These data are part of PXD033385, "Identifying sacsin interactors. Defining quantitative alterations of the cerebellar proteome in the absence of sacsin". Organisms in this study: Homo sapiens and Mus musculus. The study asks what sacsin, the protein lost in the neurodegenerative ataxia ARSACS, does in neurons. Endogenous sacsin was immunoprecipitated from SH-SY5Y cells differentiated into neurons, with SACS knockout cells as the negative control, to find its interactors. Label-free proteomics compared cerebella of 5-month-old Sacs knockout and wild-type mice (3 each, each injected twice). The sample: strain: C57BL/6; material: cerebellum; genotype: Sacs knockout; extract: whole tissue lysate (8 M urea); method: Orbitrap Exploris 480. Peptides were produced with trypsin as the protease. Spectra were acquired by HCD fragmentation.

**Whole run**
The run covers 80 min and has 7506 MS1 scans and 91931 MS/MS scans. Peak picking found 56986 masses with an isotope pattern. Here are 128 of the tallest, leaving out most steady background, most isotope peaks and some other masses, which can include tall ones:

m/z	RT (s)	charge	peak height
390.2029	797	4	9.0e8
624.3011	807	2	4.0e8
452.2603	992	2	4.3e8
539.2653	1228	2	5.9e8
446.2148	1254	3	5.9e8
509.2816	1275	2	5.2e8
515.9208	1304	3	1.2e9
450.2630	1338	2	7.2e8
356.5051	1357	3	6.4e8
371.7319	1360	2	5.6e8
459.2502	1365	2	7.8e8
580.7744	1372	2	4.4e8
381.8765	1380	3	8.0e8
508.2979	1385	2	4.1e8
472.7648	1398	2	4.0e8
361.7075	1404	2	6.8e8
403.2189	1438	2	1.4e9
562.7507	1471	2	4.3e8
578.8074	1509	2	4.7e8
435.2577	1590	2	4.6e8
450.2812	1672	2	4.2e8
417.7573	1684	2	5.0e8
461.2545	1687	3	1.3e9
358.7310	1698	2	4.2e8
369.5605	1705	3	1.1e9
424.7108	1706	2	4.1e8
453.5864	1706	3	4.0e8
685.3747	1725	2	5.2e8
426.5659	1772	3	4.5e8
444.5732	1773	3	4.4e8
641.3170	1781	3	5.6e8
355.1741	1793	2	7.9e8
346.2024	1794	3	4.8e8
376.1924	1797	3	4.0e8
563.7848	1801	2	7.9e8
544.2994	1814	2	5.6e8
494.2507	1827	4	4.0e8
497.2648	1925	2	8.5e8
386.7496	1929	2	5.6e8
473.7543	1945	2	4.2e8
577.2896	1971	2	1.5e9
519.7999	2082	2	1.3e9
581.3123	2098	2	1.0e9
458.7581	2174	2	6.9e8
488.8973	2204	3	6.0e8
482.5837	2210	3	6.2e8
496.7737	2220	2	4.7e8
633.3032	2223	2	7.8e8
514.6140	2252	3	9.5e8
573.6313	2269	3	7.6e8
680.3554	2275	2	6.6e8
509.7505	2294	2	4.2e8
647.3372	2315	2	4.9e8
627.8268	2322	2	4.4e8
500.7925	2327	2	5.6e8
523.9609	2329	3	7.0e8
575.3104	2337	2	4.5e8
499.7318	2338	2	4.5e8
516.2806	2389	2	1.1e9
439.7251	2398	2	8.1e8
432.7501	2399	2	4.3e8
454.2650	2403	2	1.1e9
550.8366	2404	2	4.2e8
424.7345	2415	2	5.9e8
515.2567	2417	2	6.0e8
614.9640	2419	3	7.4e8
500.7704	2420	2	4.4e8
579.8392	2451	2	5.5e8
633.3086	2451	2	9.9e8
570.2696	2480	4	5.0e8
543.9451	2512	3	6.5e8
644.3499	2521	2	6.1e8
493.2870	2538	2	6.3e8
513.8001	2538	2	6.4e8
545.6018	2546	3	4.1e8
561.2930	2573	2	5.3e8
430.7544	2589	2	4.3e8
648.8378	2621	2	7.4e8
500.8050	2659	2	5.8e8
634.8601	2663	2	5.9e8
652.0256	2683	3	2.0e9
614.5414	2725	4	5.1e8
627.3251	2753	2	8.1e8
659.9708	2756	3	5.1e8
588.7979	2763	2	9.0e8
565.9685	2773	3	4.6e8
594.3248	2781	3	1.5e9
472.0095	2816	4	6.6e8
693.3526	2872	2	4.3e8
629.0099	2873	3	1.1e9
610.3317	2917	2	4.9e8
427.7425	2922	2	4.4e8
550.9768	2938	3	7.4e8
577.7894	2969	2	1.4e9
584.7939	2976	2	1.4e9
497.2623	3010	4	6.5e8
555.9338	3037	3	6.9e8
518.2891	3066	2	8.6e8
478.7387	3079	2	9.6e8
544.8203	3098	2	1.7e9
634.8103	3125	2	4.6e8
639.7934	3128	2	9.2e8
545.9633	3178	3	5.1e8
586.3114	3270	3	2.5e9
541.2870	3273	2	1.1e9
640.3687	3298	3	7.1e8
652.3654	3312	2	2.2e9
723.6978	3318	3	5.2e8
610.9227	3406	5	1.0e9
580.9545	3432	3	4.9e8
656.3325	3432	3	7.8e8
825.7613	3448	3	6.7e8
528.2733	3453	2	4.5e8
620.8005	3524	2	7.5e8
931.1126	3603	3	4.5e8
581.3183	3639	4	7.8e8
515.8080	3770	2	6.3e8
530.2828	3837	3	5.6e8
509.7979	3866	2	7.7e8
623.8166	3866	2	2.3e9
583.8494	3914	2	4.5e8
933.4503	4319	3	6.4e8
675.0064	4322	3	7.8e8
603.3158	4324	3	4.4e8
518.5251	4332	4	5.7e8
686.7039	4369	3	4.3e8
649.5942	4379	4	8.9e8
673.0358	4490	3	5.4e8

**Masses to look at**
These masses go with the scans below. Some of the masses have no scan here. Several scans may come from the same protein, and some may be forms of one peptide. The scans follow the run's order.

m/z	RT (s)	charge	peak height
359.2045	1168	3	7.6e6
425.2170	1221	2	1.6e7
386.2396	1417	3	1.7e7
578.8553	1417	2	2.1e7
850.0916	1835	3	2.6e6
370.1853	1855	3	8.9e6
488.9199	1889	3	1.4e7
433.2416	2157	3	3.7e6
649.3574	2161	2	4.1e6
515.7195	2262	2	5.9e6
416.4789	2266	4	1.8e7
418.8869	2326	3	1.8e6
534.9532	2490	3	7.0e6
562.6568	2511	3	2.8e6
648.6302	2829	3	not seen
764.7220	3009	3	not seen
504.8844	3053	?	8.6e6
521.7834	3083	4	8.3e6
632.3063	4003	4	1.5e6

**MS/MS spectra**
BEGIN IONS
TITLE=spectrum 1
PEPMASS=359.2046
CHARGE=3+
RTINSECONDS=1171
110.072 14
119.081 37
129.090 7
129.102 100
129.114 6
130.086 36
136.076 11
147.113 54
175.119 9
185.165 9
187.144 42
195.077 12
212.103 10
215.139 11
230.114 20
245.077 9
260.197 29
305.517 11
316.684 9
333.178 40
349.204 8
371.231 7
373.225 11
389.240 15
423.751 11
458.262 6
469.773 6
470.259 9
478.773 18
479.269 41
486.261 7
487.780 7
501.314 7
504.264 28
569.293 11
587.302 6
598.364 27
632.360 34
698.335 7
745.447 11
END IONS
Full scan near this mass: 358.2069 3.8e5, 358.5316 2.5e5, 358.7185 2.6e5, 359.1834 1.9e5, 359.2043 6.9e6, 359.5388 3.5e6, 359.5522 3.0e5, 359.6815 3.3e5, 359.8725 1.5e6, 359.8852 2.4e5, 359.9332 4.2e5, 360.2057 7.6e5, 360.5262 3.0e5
Best candidate: TQTLKDELK
P(correct): 0.99
From: Prostaglandin-H2 D-isomerase (Ptgds, O09114)
Annotation: 129.102: y(1)-H2O; 147.113: y(1); 187.144: int TL-CO; 479.269: y(8)-NH3++; 130.086: y(1)-NH3; 632.360: y(5); 260.197: y(2); 504.264: y(4); 230.114: b(2); 478.773: y(8)-H2O++; 389.240: y(3); 423.751: y(7)++; 745.447: y(6); 215.139: int TL; 373.225: y(6)++; 212.103: b(2)-H2O; 245.077: int DE; 316.684: y(5)++; 371.231: y(3)-H2O; 486.261: y(4)-H2O; 487.780: y(8)++; 458.262: int TLKD

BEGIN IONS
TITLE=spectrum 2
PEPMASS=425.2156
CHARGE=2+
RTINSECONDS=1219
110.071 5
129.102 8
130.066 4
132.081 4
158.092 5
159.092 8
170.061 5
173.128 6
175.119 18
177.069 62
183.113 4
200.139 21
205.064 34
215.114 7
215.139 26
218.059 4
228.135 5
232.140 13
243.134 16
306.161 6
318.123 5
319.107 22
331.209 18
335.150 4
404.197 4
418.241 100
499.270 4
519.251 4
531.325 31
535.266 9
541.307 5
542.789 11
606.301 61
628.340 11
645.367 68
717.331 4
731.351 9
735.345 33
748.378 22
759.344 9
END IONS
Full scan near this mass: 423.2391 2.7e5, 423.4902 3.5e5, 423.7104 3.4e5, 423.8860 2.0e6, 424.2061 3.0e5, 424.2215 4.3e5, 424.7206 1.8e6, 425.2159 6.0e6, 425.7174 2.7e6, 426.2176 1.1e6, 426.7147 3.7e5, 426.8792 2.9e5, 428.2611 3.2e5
Best candidate: TCNISVGR
P(correct): 0.99
From: Phytanoyl-CoA hydroxylase-interacting protein-like (Phyhipl, Q8BGT8) (or a close relative)
Annotation: 418.241: y(4); 645.367: y(6); 177.069: a(2); 205.064: b(2); 531.325: y(5); 748.378: y(7); 319.107: b(3); 200.139: int NI-CO; 331.209: y(3); 175.119: y(1); 232.140: y(2); 628.340: y(6)-NH3; 731.351: y(7)-NH3; 215.114: y(2)-NH3; 158.092: y(1)-NH3; 228.135: int NI; 218.059: int CN

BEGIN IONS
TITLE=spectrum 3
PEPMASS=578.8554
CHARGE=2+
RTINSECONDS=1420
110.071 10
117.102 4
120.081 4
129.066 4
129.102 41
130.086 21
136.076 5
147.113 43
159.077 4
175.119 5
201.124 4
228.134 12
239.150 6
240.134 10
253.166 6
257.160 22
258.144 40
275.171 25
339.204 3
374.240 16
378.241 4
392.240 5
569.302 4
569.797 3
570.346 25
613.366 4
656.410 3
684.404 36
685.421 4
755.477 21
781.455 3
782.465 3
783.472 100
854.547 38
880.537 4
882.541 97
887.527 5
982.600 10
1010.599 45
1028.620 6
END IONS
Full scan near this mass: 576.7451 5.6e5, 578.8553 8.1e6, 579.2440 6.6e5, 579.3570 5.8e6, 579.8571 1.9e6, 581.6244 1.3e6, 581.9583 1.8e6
Best candidate: IRELTAVVQK
P(correct): 0.99
From: Small ribosomal subunit protein uS3 (Rps3, P62908)
Annotation: 783.472: b(7); 882.541: b(8); 1010.599: b(9); 147.113: y(1); 129.102: y(1)-H2O; 258.144: y(2)-NH3; 854.547: a(8); 684.404: b(6); 275.171: y(2); 570.346: p-NH3++; 257.160: y(2)-H2O; 130.086: y(1)-NH3; 755.477: a(7); 374.240: y(3); 228.134: int VQ; 982.600: a(9); 253.166: b(2)-NH3; 392.240: b(7)++; 887.527: y(8); 613.366: b(5); 656.410: a(6)

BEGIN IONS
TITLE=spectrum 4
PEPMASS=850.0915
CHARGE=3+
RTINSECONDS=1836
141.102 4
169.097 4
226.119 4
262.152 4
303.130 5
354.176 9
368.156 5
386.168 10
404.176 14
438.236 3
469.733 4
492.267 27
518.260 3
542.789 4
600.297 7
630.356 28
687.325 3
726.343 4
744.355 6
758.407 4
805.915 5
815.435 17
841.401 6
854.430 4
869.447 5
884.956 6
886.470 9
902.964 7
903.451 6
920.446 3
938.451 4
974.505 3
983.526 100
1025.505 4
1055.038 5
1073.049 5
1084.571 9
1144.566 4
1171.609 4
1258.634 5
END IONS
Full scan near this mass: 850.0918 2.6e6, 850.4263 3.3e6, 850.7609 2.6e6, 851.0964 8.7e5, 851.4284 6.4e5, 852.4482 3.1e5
Best candidate: SSGATPVSGPPPPSASSTPAGQPTAVSR
P(correct): 0.99
From: SRC kinase signaling inhibitor 1 (Srcin1, Q9QWI6)
Annotation: 983.526: y(10); 630.356: y(6); 492.267: y(10)++; 815.435: y(8); 404.176: b(5); 386.168: b(5)-H2O; 886.470: y(9); 1084.571: y(11); 354.176: int PAGQ; 902.964: y(19)++; 600.297: b(7); 744.355: b(9); 841.401: b(10); 869.447: y(9)-NH3; 805.915: y(17)++; 303.130: b(4); 1073.049: y(23)++; 1258.634: y(13); 758.407: y(7); 169.097: int PA; 542.789: y(11)++; 262.152: y(2); 226.119: int QP; 938.451: b(11); 141.102: int PA-CO; 854.430: y(18)++; 1171.609: y(12); 726.343: b(9)-H2O; 438.236: int PVSGP; 687.325: b(8); 920.446: b(11)-H2O

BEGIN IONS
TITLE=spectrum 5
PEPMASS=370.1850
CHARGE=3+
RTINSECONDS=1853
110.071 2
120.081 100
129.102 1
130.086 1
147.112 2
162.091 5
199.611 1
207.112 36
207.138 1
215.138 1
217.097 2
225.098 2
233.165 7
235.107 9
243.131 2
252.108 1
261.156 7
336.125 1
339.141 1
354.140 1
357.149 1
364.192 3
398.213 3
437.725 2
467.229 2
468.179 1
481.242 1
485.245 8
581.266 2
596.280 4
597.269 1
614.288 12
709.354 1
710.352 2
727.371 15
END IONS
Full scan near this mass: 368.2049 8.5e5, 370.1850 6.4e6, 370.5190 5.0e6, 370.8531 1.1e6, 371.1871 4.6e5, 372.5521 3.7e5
Best candidate: FSFLESHNK
P(correct): 0.99
From: Astrocytic phosphoprotein PEA-15 (Pea15, Q62048)
Annotation: 120.081: immonium F; 207.112: a(2); 727.371: y(6); 614.288: y(5); 235.107: b(2); 485.245: y(4); 261.156: y(2); 596.280: y(5)-H2O; 364.192: y(6)++; 398.213: y(3); 110.071: immonium H; 225.098: int SH; 437.725: y(7)++; 467.229: y(4)-H2O; 243.131: y(4)++; 147.112: y(1); 217.097: b(2)-H2O; 710.352: y(6)-NH3; 339.141: int SHN; 129.102: y(1)-H2O; 130.086: y(1)-NH3; 481.242: y(8)++; 709.354: y(6)-H2O; 354.140: int ESH; 252.108: int HN; 597.269: y(5)-NH3; 199.611: y(3)++; 468.179: int ESHN

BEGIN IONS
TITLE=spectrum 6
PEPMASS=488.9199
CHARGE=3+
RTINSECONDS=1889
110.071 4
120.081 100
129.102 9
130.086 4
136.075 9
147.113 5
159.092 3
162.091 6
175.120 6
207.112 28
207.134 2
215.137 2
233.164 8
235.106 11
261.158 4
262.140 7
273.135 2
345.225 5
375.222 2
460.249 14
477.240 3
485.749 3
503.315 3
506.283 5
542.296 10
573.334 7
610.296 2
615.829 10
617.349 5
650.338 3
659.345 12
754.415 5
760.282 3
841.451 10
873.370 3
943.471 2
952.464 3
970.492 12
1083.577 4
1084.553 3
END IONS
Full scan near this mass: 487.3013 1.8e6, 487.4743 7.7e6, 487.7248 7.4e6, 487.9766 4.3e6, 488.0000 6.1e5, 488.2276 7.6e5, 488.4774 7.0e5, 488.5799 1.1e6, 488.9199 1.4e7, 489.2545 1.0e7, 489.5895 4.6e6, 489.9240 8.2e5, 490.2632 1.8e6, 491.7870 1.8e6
Against scan 5, the neutral mass is about 356.20 Da heavier. The peaks in common include that scan's b(2) and y(1). Shifted by that mass, divided by the ion's charge: that scan's y(3) to 754.415 (y(6) here), y(4) to 841.451 (y(7) here), y(5) to 970.492 (y(8) here), y(6) to 1083.577 (y(9) here), y(6)++ to 542.296 (y(9)++ here).
Best candidate: FSFLESHNKLDK
P(correct): 0.99
From: Astrocytic phosphoprotein PEA-15 (Pea15, Q62048)
Annotation: 120.081: immonium F; 207.112: a(2); 659.345: y(11)++; 970.492: y(8); 235.106: b(2); 542.296: y(9)++; 615.829: y(10)++; 841.451: y(7); 129.102: y(1)-H2O; 233.164: int FL-CO; 262.140: y(2); 147.113: y(1); 754.415: y(6); 1083.577: y(9); 130.086: y(1)-NH3; 110.071: immonium H; 261.158: int FL; 477.240: y(8)-NH3++; 485.749: y(8)++; 503.315: y(4); 650.338: y(11)-H2O++; 375.222: y(3)

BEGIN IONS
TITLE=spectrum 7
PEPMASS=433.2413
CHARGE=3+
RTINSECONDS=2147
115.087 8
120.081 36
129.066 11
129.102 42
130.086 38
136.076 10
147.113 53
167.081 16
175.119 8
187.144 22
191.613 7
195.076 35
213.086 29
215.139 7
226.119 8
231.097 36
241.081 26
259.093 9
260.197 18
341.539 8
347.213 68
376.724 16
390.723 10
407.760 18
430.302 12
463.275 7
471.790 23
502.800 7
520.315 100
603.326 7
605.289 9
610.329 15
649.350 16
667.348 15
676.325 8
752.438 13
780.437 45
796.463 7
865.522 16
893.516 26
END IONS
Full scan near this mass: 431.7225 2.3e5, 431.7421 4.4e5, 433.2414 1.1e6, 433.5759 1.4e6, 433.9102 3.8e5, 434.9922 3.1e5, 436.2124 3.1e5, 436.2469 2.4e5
Best candidate: EEPQRLDGLLK
P(correct): 0.99
From: SRC kinase signaling inhibitor 1 (Srcin1, Q9QWI6)
Annotation: 520.315: y(9)++; 347.213: y(9)+++; 147.113: y(1); 129.102: y(1)-H2O; 130.086: y(1)-NH3; 231.097: a(2); 241.081: b(2)-H2O; 471.790: y(8)++; 187.144: y(3)++; 407.760: y(7)++; 260.197: y(2); 667.348: int PQRLDG; 610.329: int PQRLD; 430.302: y(4); 259.093: b(2); 226.119: int PQ; 463.275: y(8)-NH3++

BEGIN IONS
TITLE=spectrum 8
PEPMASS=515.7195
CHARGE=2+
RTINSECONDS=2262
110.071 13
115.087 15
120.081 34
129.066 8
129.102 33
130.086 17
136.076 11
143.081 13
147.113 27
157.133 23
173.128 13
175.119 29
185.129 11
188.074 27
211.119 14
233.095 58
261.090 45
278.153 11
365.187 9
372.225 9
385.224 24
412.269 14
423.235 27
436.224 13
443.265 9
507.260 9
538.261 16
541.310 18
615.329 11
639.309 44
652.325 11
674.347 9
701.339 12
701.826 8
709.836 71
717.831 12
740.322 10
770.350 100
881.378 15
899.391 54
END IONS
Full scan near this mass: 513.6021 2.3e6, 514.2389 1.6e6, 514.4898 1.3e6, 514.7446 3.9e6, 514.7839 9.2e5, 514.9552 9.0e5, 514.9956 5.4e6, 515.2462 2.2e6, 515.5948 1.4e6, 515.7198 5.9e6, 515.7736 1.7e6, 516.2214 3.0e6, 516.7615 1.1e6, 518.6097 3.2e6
Best candidate: MEMTDFTR
P(correct): 0.99
From: Catenin alpha-2 (Ctnna2, Q61301) (or a close relative)
Annotation: 770.350: y(6); 233.095: a(2); 899.391: y(7); 261.090: b(2); 639.309: y(5); 120.081: immonium F; 175.119: y(1); 423.235: y(3); 538.261: y(4); 881.378: y(7)-H2O

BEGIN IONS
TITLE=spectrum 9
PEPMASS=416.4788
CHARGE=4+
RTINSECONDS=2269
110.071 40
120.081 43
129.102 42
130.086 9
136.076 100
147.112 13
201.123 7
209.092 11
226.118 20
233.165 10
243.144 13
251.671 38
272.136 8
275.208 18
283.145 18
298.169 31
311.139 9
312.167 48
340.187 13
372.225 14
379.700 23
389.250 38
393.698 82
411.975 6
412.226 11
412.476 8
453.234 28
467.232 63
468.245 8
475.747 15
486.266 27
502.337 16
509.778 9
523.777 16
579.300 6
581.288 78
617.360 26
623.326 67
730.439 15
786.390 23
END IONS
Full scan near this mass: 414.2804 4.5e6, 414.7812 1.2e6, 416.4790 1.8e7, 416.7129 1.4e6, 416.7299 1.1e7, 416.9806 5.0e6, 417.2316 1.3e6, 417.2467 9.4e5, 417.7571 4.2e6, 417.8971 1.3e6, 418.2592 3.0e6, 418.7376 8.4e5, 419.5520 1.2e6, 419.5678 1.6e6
Best candidate: DRITHYFIDLNKK
P(correct): 0.99
From: Phytanoyl-CoA hydroxylase-interacting protein-like (Phyhipl, Q8BGT8)
Annotation: 136.076: immonium Y; 393.698: b(6)++; 581.288: b(9)++; 623.326: b(5); 467.232: b(7)++; 312.167: b(5)++; 120.081: immonium F; 129.102: y(1)-H2O; 110.071: immonium H; 389.250: y(3); 251.671: y(4)++; 486.266: b(4); 617.360: y(5); 786.390: b(6); 283.145: int YF-CO; 275.208: y(2); 523.777: b(8)++; 502.337: y(4); 730.439: y(6); 372.225: y(3)-NH3; 147.112: y(1); 243.144: int NK; 412.226: p-NH3++++; 130.086: y(1)-NH3; 311.139: int YF; 412.476: p-NH3++++ isotope; 272.136: b(2); 411.975: p-H2O++++

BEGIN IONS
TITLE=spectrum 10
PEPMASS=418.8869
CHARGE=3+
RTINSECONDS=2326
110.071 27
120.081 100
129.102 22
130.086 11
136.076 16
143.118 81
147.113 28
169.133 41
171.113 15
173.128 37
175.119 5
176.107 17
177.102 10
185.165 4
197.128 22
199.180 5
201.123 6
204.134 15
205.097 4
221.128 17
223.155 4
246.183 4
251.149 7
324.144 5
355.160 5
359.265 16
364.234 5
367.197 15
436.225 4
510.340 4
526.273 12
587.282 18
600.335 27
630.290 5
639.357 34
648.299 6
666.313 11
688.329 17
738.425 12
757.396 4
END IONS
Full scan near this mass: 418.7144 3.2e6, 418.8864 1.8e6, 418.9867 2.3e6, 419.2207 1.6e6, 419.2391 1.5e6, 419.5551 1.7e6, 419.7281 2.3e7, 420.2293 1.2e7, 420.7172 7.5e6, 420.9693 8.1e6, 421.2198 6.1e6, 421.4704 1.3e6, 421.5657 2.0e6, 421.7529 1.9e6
Best candidate: no confident match

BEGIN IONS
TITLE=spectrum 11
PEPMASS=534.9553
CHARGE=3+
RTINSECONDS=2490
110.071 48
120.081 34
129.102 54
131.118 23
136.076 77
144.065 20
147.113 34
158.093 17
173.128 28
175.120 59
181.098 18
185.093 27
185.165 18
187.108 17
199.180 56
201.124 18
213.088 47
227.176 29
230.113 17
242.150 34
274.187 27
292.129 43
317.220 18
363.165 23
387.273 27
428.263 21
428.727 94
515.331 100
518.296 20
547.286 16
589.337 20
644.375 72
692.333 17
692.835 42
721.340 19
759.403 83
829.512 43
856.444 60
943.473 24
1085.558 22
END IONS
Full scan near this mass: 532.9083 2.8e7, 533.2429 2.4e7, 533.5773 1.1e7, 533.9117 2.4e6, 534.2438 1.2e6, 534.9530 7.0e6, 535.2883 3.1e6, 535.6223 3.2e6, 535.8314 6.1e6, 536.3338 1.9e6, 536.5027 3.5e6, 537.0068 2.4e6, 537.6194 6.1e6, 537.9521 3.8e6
Best candidate: IIYQAASPDEGALVR
P(correct): 0.99
From: Phospholipid-transporting ATPase IA (Atp8a1, P70704)
Annotation: 515.331: y(5); 428.727: y(8)++; 759.403: y(7); 136.076: immonium Y; 644.375: y(6); 856.444: y(8); 175.120: y(1); 199.180: a(2); 213.088: int PD; 292.129: int YQ; 242.150: int GAL; 227.176: b(2); 387.273: y(3); 274.187: y(2); 185.093: int SP; 943.473: y(9); 363.165: int YQA; 1085.558: y(11); 589.337: b(5); 518.296: b(4); 158.093: y(1)-NH3; 230.113: int AAS

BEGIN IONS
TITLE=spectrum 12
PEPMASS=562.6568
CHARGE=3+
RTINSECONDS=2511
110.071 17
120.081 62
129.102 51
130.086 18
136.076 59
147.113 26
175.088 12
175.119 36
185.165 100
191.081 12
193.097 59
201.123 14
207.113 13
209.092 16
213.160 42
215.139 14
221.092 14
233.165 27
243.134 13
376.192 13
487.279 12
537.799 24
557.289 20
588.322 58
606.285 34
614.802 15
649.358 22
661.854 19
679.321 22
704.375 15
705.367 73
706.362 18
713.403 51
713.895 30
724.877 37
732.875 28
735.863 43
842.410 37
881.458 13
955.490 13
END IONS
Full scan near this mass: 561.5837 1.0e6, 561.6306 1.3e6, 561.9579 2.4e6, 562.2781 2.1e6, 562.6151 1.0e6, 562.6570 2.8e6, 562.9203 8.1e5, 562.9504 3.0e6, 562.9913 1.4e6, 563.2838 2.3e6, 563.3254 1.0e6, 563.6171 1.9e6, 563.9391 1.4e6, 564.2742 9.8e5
Best candidate: FLKEEPQRLDGLLK
P(correct): 0.90
From: SRC kinase signaling inhibitor 1 (Srcin1, Q9QWI6)
Annotation: 705.367: b(12)-NH3++; 120.081: immonium F; 129.102: y(1)-H2O; 713.403: y(12)++; 713.895: b(12)++; 233.165: a(2); 147.113: y(1); 649.358: y(11)++; 130.086: y(1)-NH3

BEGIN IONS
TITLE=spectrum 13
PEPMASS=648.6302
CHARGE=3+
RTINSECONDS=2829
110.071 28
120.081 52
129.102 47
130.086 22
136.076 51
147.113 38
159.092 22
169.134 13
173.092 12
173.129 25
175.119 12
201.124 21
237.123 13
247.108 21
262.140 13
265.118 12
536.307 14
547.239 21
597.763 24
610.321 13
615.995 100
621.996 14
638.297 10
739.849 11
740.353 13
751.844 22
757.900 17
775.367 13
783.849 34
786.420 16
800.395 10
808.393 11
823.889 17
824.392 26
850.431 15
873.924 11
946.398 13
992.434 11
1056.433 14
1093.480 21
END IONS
Best candidate: YTLPLYHAMM(ox)GGSEMAR
P(correct): 0.50
Other contenders: YTLPLYHAM(ox)MGGSEMAR, probability 0.20; YTLPLYHAMMGGSEM(ox)AR, probability 0.20
From: Aminopeptidase B (Rnpep, Q8VCT3)
Annotation under the best match: 136.076: immonium Y; 783.849: y(14)++; 110.071: immonium H; 751.844: y(14)-CH4SO++; 247.108: b(2)-H2O; 1056.433: y(10); 237.123: a(2); 265.118: b(2); 175.119: y(1); 992.434: y(10)-CH4SO

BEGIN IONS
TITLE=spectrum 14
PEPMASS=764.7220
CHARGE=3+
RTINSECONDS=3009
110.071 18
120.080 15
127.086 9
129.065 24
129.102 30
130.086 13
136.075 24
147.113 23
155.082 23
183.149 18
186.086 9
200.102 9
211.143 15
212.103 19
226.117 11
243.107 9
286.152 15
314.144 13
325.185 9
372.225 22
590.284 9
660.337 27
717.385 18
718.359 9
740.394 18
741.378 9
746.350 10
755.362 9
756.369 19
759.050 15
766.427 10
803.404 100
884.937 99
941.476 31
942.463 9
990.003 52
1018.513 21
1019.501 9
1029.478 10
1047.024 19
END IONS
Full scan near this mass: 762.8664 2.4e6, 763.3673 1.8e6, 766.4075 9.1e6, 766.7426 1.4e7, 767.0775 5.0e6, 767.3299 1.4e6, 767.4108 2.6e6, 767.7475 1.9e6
Best candidate: AGAGGPLYGDGYGFRLPPSSPQK
P(correct): 0.90
From: a variant or close relative of SRC kinase signaling inhibitor 1 (Srcin1, Q9QWI6)
Annotation: 803.404: y(15)++; 884.937: y(16)++; 990.003: y(18)++; 941.476: y(17)++; 129.102: y(1)-H2O; 136.075: immonium Y; 129.065: b(2); 155.082: int GP; 147.113: y(1); 372.225: y(3); 1018.513: y(19)++; 212.103: int GGP; 1047.024: y(20)++; 183.149: int PL-CO; 717.385: y(13)++; 740.394: y(7); 120.080: immonium F; 286.152: a(5); 211.143: int PL; 130.086: y(1)-NH3; 314.144: b(5); 226.117: int PQ; 243.107: int GAGG; 200.102: b(3); 325.185: int GGPL; 127.086: int GP-CO; 186.086: int GAG

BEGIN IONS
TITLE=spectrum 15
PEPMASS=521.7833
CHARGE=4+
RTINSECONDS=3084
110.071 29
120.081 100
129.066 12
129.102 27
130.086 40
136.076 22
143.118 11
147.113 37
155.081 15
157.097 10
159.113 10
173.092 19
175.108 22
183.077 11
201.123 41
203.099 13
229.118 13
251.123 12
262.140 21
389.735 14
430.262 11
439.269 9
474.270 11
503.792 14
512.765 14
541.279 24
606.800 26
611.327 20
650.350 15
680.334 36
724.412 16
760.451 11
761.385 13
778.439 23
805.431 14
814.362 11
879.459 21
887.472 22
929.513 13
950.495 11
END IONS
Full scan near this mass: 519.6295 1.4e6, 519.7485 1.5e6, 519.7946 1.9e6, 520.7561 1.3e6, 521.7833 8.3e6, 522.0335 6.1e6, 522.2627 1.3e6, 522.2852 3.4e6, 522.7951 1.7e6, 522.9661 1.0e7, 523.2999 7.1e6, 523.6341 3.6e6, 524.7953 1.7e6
Best candidate: KAHVLAASVEQATQNFLEK
P(correct): 0.90
From: Catenin alpha-2 (Ctnna2, Q61301)
Annotation: 120.081: immonium F; 130.086: y(1)-NH3; 147.113: y(1); 110.071: immonium H; 129.102: y(1)-H2O; 879.459: y(7); 650.350: y(5); 503.792: b(10)++; 389.735: b(8)++; 761.385: y(6)-NH3; 430.262: b(9)-H2O++; 760.451: b(8)-H2O; 950.495: y(8); 439.269: b(9)++

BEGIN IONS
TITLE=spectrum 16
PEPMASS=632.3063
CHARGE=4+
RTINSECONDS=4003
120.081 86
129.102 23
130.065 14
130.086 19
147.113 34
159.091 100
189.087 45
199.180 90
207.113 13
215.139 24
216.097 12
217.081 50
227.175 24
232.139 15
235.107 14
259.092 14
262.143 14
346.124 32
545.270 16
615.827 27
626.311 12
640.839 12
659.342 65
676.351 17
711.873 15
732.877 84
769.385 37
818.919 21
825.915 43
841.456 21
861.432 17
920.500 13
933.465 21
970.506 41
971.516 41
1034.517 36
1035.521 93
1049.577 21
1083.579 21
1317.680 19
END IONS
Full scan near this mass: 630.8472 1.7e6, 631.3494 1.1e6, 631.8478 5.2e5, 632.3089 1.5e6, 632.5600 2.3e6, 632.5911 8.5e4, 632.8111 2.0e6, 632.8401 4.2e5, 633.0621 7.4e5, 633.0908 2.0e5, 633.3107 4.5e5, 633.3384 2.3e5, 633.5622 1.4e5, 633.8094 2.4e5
Against scan 6, the neutral mass is about 1061.46 Da heavier. Shared peaks include that scan's y(1), y(2), y(7), y(8), y(9), y(10)++ and y(11)++.
Best candidate: SEEITTGSAWFSFLESHNKLDK
P(correct): 0.99
From: Astrocytic phosphoprotein PEA-15 (Pea15, Q62048)
Annotation: 159.091: immonium W; 120.081: immonium F; 732.877: y(12)++; 659.342: y(11)++; 217.081: b(2); 189.087: a(2); 825.915: y(13)++; 971.516: y(8) isotope; 970.506: y(8); 1034.517: y(18)++; 147.113: y(1); 346.124: b(3); 615.827: y(10)++; 215.139: int IT; 129.102: y(1)-H2O; 841.456: y(7); 933.465: y(16)++; 1083.579: y(9); 130.086: y(1)-NH3; 1317.680: y(11); 861.432: y(14)++; 262.143: y(2); 259.092: int EE; 235.107: int FS; 207.113: int FS-CO; 216.097: int GSA

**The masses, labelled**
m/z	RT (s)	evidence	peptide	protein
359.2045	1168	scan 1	TQTLKDELK	Ptgds
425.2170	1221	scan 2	TCNISVGR	Phyhipl (or a close relative)
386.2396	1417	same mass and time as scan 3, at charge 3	IRELTAVVQK	Rps3
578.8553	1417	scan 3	IRELTAVVQK	Rps3
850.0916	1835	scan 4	SSGATPVSGPPPPSASSTPAGQPTAVSR	Srcin1
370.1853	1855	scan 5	FSFLESHNK	Pea15
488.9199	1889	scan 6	FSFLESHNKLDK	Pea15
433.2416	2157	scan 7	EEPQRLDGLLK	Srcin1
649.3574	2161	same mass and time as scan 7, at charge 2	EEPQRLDGLLK	Srcin1
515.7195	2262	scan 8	MEMTDFTR	Ctnna2 (or a close relative)
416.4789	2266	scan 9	DRITHYFIDLNKK	Phyhipl
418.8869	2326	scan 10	not assigned	-
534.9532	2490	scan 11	IIYQAASPDEGALVR	Atp8a1
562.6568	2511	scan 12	FLKEEPQRLDGLLK	Srcin1
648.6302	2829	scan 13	YTLPLYHAMM(ox)GGSEMAR (site uncertain)	Rnpep
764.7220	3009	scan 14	AGAGGPLYGDGYGFRLPPSSPQK	a variant or close relative of Srcin1
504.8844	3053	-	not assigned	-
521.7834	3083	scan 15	KAHVLAASVEQATQNFLEK	Ctnna2
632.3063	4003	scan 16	SEEITTGSAWFSFLESHNKLDK	Pea15

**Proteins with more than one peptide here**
- Scans 2 and 9: 2 peptides of Phytanoyl-CoA hydroxylase-interacting protein-like (Phyhipl, Q8BGT8). These scans cover residues 77-89 and 368-375 of its 375 residues. 1 of the peptides could also come from a close relative.
- Scans 4, 7, 12 and 14: 4 peptides of SRC kinase signaling inhibitor 1 (Srcin1, Q9QWI6) or of its close relatives.
- Scans 5, 6 and 16: 3 peptides of Astrocytic phosphoprotein PEA-15 (Pea15, Q62048). These scans cover residues 36-57 of its 130 residues.
- Scans 8 and 15: 2 peptides of Catenin alpha-2 (Ctnna2, Q61301). These scans cover residues 56-74 and 723-730 of its 953 residues. 1 of the peptides could also come from a close relative.